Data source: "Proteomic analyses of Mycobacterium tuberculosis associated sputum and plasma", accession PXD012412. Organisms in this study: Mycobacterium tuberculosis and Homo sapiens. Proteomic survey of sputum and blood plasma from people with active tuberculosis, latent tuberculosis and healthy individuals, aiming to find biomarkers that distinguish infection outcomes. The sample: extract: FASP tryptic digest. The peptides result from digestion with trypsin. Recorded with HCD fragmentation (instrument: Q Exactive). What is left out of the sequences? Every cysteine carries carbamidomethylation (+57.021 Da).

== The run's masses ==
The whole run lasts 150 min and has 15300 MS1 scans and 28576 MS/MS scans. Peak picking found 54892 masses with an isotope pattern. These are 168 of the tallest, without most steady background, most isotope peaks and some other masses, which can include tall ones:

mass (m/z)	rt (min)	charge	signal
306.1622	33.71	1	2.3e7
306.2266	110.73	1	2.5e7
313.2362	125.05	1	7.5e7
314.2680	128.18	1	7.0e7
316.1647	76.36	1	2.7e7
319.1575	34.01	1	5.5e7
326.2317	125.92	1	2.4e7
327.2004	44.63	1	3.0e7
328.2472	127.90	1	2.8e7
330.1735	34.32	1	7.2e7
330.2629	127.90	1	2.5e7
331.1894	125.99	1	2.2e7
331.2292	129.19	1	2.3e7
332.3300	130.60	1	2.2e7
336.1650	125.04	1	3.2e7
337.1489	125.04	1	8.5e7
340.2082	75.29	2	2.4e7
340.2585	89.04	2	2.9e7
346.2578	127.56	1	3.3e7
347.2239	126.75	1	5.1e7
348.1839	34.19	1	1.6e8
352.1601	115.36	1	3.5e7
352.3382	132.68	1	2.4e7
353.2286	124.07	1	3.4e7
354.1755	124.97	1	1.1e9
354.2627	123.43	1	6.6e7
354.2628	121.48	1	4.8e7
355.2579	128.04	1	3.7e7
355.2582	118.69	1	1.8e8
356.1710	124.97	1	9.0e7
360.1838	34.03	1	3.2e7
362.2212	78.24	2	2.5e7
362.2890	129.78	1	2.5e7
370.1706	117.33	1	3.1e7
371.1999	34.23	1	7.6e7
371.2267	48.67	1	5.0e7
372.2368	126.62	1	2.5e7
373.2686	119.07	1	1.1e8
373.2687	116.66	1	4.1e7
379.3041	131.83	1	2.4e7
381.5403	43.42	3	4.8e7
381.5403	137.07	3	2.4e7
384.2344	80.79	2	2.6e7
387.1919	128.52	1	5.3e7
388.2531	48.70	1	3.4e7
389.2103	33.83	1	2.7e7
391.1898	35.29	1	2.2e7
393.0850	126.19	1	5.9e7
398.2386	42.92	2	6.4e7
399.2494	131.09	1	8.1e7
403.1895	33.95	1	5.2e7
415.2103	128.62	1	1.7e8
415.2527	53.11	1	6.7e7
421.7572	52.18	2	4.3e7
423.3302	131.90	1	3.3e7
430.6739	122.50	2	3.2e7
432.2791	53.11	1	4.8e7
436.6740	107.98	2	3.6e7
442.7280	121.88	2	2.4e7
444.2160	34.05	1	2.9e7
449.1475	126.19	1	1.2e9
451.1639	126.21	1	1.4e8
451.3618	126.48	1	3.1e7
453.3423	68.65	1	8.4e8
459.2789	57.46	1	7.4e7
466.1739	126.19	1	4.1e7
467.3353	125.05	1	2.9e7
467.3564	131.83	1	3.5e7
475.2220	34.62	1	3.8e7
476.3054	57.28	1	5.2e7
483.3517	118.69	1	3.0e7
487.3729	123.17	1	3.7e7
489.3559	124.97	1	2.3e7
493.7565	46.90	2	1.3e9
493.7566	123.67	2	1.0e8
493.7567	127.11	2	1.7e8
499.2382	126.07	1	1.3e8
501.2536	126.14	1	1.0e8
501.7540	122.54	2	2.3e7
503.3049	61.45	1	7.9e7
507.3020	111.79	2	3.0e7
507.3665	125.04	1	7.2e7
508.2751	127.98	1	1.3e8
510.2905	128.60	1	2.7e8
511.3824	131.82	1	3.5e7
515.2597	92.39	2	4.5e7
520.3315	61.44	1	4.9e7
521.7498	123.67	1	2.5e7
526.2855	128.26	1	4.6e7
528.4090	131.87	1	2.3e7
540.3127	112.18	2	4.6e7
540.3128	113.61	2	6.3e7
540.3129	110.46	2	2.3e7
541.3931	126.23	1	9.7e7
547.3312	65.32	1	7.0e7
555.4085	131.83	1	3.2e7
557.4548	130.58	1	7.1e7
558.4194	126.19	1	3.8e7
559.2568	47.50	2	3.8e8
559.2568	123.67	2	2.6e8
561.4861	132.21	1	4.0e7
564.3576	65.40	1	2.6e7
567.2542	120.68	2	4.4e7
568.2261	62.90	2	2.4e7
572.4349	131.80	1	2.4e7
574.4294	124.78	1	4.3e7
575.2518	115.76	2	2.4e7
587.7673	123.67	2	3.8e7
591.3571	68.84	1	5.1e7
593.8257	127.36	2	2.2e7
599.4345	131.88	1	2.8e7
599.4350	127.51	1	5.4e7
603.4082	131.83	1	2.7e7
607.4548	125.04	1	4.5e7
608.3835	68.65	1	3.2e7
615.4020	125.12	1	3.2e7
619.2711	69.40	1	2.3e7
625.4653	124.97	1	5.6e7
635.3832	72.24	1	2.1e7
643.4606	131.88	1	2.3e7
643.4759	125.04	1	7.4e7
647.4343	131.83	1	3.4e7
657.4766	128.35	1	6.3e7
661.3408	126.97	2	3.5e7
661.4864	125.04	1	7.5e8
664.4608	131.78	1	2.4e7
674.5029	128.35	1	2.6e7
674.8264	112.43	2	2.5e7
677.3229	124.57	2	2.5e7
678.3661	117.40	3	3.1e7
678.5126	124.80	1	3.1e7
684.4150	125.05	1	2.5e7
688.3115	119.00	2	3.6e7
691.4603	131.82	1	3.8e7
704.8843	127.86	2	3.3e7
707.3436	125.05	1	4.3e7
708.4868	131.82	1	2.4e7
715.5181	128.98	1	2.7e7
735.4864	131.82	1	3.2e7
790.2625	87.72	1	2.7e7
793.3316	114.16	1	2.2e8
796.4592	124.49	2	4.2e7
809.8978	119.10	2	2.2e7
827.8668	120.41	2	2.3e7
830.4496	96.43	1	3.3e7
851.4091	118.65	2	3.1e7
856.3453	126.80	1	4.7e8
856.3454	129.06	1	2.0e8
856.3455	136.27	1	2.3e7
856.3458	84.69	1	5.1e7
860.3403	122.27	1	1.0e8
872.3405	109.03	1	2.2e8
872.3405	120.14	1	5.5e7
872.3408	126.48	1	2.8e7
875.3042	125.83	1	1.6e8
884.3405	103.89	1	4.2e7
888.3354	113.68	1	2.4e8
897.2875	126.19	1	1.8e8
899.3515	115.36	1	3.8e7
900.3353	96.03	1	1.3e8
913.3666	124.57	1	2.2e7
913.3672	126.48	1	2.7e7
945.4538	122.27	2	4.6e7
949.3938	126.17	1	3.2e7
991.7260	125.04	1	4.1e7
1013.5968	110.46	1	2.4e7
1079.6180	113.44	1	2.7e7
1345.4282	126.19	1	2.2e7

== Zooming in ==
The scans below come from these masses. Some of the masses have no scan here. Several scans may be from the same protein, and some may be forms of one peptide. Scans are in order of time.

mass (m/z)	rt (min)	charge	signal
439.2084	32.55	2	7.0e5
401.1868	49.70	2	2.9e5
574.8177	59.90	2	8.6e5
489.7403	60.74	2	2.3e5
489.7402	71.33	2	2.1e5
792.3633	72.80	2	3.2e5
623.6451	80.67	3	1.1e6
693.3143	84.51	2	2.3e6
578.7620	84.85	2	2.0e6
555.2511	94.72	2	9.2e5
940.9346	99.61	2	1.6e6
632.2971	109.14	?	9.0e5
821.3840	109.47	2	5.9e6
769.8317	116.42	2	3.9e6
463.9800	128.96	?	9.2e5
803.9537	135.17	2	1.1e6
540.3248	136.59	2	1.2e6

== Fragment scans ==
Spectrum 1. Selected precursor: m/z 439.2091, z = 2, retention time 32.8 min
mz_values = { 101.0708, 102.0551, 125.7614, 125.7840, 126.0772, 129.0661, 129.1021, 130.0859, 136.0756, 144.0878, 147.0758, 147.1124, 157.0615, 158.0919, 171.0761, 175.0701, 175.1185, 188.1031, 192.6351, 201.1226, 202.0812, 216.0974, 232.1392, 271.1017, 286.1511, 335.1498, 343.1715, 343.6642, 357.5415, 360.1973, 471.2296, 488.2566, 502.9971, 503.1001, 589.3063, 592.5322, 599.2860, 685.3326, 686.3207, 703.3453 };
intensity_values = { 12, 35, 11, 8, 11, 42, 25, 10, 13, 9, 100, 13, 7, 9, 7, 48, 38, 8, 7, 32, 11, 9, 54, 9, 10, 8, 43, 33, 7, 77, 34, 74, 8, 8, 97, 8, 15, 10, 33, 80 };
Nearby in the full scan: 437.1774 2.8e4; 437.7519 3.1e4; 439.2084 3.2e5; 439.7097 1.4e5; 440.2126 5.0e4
Ion assignments: y1 (175.1185); y2 (232.1392); y3 (360.1973); y4 (488.2566); y5 (589.3063); y6 (703.3453); b2 (175.0701); y1-NH3 (158.0919); y3-NH3 (343.1715); y4-NH3 (471.2296); y5-H2O²⁺ (286.1511); y6-H2O (685.3326); y6-NH3 (686.3207); y6-NH3²⁺ (343.6642); b2-H2O (157.0615); b3-H2O (271.1017); a2 (147.0758); int. NT-CO (188.1031); int. SN (202.0812); int. NT (216.0974); imm Q (101.0708)
Interpretation: SSNTQQGR (99%)
Protein: Alpha-amylase 1A (AMY1A, P0DUB6)

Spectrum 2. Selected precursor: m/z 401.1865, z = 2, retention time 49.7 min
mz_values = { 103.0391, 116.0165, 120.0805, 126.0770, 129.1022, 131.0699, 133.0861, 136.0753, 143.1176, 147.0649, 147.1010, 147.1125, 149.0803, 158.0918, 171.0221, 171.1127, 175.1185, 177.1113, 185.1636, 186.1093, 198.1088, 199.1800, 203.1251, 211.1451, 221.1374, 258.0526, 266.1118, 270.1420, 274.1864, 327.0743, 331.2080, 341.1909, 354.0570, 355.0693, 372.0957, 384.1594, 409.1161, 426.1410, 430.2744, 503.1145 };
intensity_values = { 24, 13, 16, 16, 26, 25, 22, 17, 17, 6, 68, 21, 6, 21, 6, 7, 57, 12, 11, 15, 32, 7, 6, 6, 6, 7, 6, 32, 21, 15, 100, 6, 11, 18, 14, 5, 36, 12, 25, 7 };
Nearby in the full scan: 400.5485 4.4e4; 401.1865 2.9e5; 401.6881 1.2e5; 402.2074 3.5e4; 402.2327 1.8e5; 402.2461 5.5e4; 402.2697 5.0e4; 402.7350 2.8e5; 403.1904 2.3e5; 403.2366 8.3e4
Ion assignments: y1 (175.1185); y2 (274.1864); y3 (331.2080); y4 (430.2744); b2 (258.0526); b3 (372.0957); y1-NH3 (158.0918); b3-NH3 (355.0693)
Interpretation: CN[Ammonia-loss]NVGVR (35%); alternatively CNN[Ammonia-loss]VGVR (30%)
Same sequence; the site is what is uncertain.
Protein: Alpha-amylase 1A (AMY1A, P0DUB6) (or a close relative), if the peptide is right

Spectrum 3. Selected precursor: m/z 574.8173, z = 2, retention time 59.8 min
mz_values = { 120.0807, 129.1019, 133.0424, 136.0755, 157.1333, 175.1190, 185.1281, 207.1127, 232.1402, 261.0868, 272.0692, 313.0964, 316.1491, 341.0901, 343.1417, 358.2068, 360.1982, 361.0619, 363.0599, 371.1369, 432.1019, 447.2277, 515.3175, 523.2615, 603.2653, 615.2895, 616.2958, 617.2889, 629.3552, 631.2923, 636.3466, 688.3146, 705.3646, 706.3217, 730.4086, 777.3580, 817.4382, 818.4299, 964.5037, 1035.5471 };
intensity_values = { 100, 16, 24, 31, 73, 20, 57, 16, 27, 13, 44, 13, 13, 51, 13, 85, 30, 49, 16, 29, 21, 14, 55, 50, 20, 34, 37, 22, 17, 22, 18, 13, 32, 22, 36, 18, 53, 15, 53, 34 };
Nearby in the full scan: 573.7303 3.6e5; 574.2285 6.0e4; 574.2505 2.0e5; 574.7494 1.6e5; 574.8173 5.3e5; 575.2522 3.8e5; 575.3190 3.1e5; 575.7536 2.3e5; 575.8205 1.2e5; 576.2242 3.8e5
Ion assignments: y5 (515.3175); y6 (629.3552); y7 (730.4086); y8 (817.4382); y9 (964.5037); y10 (1035.5471); b2 (185.1281); y1-H2O (129.1019); b6-NH3 (617.2889); a2 (157.1333); imm F (120.0807)
Interpretation: IAFSTNPSLAK (99%)
Protein: Gastric triacylglycerol lipase (LIPF, P07098)

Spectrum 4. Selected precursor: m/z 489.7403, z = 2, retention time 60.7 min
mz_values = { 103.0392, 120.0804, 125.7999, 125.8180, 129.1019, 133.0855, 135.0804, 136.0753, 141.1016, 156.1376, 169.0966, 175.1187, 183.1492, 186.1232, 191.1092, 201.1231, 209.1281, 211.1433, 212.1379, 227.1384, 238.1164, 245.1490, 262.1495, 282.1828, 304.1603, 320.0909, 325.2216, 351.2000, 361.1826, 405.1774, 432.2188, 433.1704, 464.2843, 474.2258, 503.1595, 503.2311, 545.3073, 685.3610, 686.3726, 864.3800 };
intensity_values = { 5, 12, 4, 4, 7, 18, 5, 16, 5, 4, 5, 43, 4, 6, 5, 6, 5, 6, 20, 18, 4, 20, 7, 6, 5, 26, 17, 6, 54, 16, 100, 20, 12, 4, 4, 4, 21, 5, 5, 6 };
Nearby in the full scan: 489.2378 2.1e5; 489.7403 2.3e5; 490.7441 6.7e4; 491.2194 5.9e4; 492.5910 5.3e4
Ion assignments: nothing assigned
Interpretation: no peptide assigned

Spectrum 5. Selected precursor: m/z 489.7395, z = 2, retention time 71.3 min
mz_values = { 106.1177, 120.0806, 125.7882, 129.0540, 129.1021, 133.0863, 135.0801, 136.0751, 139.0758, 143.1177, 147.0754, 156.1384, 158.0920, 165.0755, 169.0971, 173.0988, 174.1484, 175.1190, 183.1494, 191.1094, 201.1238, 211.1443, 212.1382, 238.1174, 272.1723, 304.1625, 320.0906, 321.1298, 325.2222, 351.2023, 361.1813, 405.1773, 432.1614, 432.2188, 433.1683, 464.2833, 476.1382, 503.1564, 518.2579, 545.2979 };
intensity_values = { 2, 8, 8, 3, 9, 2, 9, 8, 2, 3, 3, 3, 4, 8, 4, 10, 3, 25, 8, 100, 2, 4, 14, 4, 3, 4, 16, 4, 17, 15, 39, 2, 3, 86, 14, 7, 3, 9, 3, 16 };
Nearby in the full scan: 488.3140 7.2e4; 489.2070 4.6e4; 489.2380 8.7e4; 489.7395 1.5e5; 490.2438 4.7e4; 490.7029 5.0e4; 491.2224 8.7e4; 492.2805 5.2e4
Ion assignments: nothing assigned
Interpretation: none found

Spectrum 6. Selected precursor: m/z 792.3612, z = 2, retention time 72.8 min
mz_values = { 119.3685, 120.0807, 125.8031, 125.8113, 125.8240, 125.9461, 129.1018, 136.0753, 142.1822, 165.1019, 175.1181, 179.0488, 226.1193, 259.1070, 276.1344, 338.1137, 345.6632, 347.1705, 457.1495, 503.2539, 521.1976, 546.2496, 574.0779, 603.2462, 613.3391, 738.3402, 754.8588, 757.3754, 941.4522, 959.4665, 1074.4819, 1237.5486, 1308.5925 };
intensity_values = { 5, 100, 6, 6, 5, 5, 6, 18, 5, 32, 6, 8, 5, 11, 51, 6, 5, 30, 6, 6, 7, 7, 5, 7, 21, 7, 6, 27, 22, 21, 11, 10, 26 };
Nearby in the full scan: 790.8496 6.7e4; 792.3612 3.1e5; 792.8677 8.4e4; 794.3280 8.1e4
Ion assignments: y1 (175.1181); y5 (613.3391); y8 (959.4665); y10 (1237.5486); y11 (1308.5925); b2 (276.1344); b3 (347.1705); y8-H2O (941.4522); b2-NH3 (259.1070); imm F (120.0807); imm Y (136.0753)
Interpretation: FQAYDW[Oxidation]GSPVQNR (70%)
Protein: Gastric triacylglycerol lipase (LIPF, P07098), if the peptide is right

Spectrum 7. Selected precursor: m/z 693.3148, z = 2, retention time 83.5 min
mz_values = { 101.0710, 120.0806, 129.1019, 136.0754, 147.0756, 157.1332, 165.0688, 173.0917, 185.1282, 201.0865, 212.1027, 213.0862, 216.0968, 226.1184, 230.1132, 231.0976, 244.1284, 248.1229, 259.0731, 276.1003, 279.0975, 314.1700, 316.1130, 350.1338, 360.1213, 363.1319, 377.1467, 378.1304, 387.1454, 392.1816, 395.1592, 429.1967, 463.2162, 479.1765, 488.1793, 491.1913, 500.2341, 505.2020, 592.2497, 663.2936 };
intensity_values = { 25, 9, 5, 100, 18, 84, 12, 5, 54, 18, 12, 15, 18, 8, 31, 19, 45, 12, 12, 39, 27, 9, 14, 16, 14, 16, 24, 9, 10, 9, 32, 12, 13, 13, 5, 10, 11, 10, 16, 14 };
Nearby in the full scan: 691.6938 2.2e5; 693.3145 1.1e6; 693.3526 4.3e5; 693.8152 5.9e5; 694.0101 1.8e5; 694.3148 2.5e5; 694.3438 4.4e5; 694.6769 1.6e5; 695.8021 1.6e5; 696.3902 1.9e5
Ion assignments: y2 (248.1229); y3 (395.1592); b2 (185.1282); b4 (463.2162); b6 (663.2936); y2-H2O (230.1132); y2-NH3 (231.0976); y3-H2O (377.1467); y3-NH3 (378.1304); y4-H2O (505.2020); a2 (157.1332); int. AE-CO (173.0917); int. AE (201.0865); int. SQ (216.0968); int. QM[Oxidation] (276.1003); int. YD (279.0975); int. AEL (314.1700); int. DAE (316.1130); int. YDA (350.1338); int. SQM[Oxidation] (363.1319); int. LYD (392.1816); int. DAEL (429.1967); int. YDAE (479.1765); int. SQM[Oxidation]Q (491.1913); imm Q (101.0710); imm Y (136.0754)
Interpretation: ALYDAELSQM[Oxidation]QT (80%)
Protein: Keratin, type II cytoskeletal 6A (KRT6A, P02538) (or a close relative), a common contaminant, if the peptide is right

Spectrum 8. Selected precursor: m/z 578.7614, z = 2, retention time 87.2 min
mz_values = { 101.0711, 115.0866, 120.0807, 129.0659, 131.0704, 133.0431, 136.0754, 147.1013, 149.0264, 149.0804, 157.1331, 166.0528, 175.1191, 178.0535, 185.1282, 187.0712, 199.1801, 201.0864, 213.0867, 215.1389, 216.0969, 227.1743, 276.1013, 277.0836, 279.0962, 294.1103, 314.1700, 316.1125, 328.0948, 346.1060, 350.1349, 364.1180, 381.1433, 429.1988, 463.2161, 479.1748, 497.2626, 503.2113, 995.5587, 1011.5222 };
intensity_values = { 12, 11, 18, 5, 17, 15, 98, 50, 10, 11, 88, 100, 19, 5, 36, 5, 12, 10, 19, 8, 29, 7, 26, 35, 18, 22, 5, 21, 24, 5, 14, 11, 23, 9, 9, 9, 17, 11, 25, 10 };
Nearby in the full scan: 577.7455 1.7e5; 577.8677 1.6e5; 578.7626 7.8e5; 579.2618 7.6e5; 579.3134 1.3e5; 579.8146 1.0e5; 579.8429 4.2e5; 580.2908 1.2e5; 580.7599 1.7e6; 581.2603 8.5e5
Ion assignments: y1 (166.0528); y2 (294.1103); y3 (381.1433); b2 (185.1282); b4 (463.2161); y2-H2O (276.1013); y2-NH3 (277.0836); y3-NH3 (364.1180); a2 (157.1331); int. DA (187.0712); int. AE (201.0864); int. SQ (216.0969); int. YD (279.0962); int. AEL (314.1700); int. DAE (316.1125); int. YDA (350.1349); int. DAEL (429.1988); int. YDAE (479.1748); imm Q (101.0711); imm Y (136.0754)
Interpretation: ALYDAELSQM[Oxidation] (99%)
Protein: Keratin, type II cytoskeletal 6A (KRT6A, P02538) (or a close relative), a common contaminant

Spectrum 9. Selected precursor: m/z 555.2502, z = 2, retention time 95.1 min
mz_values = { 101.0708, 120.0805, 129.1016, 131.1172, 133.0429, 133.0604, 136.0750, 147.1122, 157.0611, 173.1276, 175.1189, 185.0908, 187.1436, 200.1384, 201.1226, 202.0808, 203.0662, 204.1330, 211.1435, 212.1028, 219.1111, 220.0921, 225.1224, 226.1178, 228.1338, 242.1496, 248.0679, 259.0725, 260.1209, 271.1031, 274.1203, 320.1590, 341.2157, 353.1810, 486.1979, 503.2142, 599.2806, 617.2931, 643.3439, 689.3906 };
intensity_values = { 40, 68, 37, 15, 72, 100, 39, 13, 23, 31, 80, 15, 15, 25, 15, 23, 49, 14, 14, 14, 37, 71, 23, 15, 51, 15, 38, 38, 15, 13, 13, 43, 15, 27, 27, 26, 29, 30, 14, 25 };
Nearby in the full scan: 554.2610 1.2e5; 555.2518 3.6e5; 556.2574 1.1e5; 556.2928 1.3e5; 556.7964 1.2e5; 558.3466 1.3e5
Ion assignments: y1 (133.0604); y2 (220.0921); b5 (617.2931); y2-H2O (202.0808); y2-NH3 (203.0662); b2-H2O (259.0725); b4-H2O (486.1979); b5-H2O (599.2806); int. LNL (341.2157); imm C(cam) (133.0429)
Interpretation: EM[Oxidation]LNLLCSN (65%)
Protein: Gastric triacylglycerol lipase (LIPF, P07098), if the peptide is right

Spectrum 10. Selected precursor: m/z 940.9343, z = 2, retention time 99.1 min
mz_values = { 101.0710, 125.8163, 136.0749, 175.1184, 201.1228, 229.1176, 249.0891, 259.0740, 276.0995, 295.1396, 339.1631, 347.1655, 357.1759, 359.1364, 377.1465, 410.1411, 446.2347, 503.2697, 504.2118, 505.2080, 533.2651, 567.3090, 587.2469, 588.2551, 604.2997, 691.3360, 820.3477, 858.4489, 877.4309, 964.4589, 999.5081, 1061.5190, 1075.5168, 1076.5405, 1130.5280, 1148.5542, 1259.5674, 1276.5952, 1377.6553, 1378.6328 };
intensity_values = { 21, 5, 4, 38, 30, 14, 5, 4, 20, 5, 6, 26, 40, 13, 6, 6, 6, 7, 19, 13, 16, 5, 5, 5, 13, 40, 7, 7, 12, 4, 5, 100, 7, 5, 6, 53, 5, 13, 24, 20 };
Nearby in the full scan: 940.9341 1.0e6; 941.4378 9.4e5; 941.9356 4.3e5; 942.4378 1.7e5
Ion assignments: y1 (175.1184); y3 (347.1655); y4 (446.2347); y5 (533.2651); y6 (604.2997); y7 (691.3360); y9 (877.4309); y10 (964.4589); y11 (1061.5190); y12 (1148.5542); y13 (1276.5952); y14 (1377.6553); b2 (229.1176); b3 (357.1759); b4 (504.2118); b7 (820.3477); y12-H2O (1130.5280); b3-H2O (339.1631); b5-H2O (587.2469); b12-H2O (1259.5674); a2 (201.1228); int. M[Oxidation]T (249.0891); int. QM[Oxidation] (276.0995); int. QM[Oxidation]T-H2O (359.1364); int. QM[Oxidation]T (377.1465); int. QM[Oxidation]TQ (505.2080); imm Q (101.0710)
Interpretation: DIQM[Oxidation]TQSPSSVSASVGDR (99%)
Protein: Immunoglobulin kappa variable 1D-12 (IGKV1D-12, P01611) (or a close relative)

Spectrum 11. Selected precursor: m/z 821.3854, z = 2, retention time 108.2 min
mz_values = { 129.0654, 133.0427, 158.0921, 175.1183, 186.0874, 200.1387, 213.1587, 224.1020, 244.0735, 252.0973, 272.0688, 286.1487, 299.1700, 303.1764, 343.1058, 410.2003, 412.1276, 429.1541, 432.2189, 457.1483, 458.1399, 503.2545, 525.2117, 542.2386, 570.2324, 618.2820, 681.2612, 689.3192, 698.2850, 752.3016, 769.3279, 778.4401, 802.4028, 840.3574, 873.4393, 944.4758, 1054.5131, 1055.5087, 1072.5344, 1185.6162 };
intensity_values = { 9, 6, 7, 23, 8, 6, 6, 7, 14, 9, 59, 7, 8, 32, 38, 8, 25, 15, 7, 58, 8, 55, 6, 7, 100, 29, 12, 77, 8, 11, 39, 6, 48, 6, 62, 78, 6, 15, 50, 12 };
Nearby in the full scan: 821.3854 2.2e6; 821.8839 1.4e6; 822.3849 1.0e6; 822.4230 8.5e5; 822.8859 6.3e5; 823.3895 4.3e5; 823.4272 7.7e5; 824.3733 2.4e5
Ion assignments: y1 (175.1183); y2 (303.1764); y3 (432.2189); y4 (503.2545); y5 (618.2820); y6 (689.3192); y7 (802.4028); y8 (873.4393); y9 (944.4758); y10 (1072.5344); y11 (1185.6162); b2 (272.0688); b3 (343.1058); b4 (457.1483); b5 (570.2324); b6 (698.2850); b7 (769.3279); b8 (840.3574); y1-NH3 (158.0921); y2-NH3 (286.1487); y10-NH3 (1055.5087); b6-NH3 (681.2612); b7-NH3 (752.3016); a2 (244.0735); a4 (429.1541); a5 (542.2386); int. AN (186.0874); int. ANL (299.1700); imm C(cam) (133.0427)
Interpretation: [Gln->pyro-Glu]-QCANLQAAIADAEQR (99%)
Protein: Keratin, type II cytoskeletal 6A (KRT6A, P02538) (or a close relative), a common contaminant

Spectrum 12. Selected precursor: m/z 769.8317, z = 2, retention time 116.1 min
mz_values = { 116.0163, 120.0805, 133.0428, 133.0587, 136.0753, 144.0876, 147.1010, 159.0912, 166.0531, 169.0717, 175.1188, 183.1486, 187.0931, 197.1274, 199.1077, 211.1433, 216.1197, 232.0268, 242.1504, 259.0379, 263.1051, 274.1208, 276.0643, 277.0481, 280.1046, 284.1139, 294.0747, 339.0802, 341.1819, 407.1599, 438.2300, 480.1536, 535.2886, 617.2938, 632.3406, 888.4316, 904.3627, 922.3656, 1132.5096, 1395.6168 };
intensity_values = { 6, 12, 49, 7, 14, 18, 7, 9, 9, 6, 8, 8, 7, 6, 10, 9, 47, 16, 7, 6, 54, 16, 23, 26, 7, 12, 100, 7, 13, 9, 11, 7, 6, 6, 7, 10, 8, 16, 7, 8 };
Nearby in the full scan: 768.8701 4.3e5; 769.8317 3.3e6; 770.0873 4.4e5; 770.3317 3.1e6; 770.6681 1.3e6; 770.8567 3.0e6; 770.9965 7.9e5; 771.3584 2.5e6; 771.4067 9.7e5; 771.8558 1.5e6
Ion assignments: y2 (294.0747); y3 (407.1599); y5 (617.2938); b3 (242.1504); b10 (922.3656); b12 (1132.5096); y2-H2O (276.0643); b10-H2O (904.3627); int. CFGD (480.1536); imm F (120.0805); imm C(cam) (133.0428)
Interpretation: AGICFGDSGGPLICD (90%)
Protein: Myeloblastin (PRTN3, P24158)

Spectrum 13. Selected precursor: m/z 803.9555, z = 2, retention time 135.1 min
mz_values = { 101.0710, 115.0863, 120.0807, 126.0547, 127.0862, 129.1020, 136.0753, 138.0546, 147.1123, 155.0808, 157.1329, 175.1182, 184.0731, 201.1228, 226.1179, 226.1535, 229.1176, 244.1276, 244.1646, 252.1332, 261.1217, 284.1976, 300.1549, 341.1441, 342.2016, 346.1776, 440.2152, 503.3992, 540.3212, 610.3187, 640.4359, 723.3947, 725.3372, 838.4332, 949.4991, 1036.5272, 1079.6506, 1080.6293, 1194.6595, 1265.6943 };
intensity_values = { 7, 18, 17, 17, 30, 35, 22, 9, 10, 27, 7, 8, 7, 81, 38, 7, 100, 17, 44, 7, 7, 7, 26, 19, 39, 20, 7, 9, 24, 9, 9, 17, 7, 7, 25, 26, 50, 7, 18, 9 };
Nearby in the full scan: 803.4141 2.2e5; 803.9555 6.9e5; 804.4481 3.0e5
Ion assignments: y1 (147.1123); y2 (244.1646); y6 (640.4359); y10 (1079.6506); y10²⁺ (540.3212); y11 (1194.6595); y12 (1265.6943); b2 (229.1176); b3 (342.2016); y1-H2O (129.1020); y2-H2O (226.1535); a2 (201.1228); int. PQ (226.1179); int. GLL (284.1976); int. LAD (300.1549); int. DPQ (341.1441); int. PQDV (440.2152); int. PQDVGL (610.3187); imm Q (101.0710)
Interpretation: DLLADPQDVGLLLPK (99%)
Protein: Gastric triacylglycerol lipase (LIPF, P07098)

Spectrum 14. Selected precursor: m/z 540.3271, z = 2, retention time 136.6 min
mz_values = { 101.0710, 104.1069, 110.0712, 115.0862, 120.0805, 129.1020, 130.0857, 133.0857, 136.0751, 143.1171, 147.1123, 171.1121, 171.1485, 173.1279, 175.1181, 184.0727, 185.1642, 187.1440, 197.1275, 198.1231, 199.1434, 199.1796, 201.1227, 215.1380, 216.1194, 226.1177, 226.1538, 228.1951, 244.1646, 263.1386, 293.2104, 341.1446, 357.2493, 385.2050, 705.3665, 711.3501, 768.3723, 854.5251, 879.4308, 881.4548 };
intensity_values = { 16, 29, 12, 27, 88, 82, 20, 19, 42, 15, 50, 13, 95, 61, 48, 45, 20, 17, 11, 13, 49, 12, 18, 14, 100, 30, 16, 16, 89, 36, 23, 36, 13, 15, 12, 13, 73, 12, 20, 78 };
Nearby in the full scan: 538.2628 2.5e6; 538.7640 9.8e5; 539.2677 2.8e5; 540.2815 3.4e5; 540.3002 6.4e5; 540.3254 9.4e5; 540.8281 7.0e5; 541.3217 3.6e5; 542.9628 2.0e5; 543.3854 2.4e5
Ion assignments: y1 (147.1123); y2 (244.1646); y3 (357.2493); y8 (854.5251); b2 (226.1177); b3 (341.1446); y1-H2O (129.1020); y1-NH3 (130.0857); y2-H2O (226.1538); a2 (198.1231); imm Q (101.0710)
Interpretation: PQDVGLLLPK (99%)
Protein: Gastric triacylglycerol lipase (LIPF, P07098)

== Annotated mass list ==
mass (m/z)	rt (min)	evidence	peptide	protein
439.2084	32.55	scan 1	SSNTQQGR	AMY1A
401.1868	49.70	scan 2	CN[Ammonia-loss]NVGVR (only a guess)	AMY1A (or a close relative), if the peptide is right
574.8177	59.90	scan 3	IAFSTNPSLAK	LIPF
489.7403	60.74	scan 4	no label	-
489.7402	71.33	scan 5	no label	-
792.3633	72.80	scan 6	FQAYDW[Oxidation]GSPVQNR (uncertain)	LIPF, if the peptide is right
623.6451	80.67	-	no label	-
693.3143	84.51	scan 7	ALYDAELSQM[Oxidation]QT (uncertain)	KRT6A (or a close relative), a contaminant, if the peptide is right
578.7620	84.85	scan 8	ALYDAELSQM[Oxidation]	KRT6A (or a close relative), a contaminant
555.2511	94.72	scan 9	EM[Oxidation]LNLLCSN (uncertain)	LIPF, if the peptide is right
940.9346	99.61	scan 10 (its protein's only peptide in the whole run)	DIQM[Oxidation]TQSPSSVSASVGDR	IGKV1D-12 (or a close relative) (rests on one peptide)
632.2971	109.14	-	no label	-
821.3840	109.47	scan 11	[Gln->pyro-Glu]-QCANLQAAIADAEQR	KRT6A (or a close relative), a contaminant
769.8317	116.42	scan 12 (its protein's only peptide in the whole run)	AGICFGDSGGPLICD	PRTN3 (rests on one peptide)
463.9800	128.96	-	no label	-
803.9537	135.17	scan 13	DLLADPQDVGLLLPK	LIPF
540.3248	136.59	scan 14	PQDVGLLLPK	LIPF

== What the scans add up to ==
- Scans 3, 13 and 14: 3 peptides of Gastric triacylglycerol lipase (LIPF, P07098). These scans cover residues 180-190 and 343-357 of its 398 residues. Scans 6 and 9 may belong here too.
- Scans 8 and 11: 2 peptides of Keratin, type II cytoskeletal 6A (KRT6A, P02538), a common contaminant. These scans cover residues 300-309 and 401-415 of its 564 residues. Each could also come from a close relative. Scan 7 may belong here too.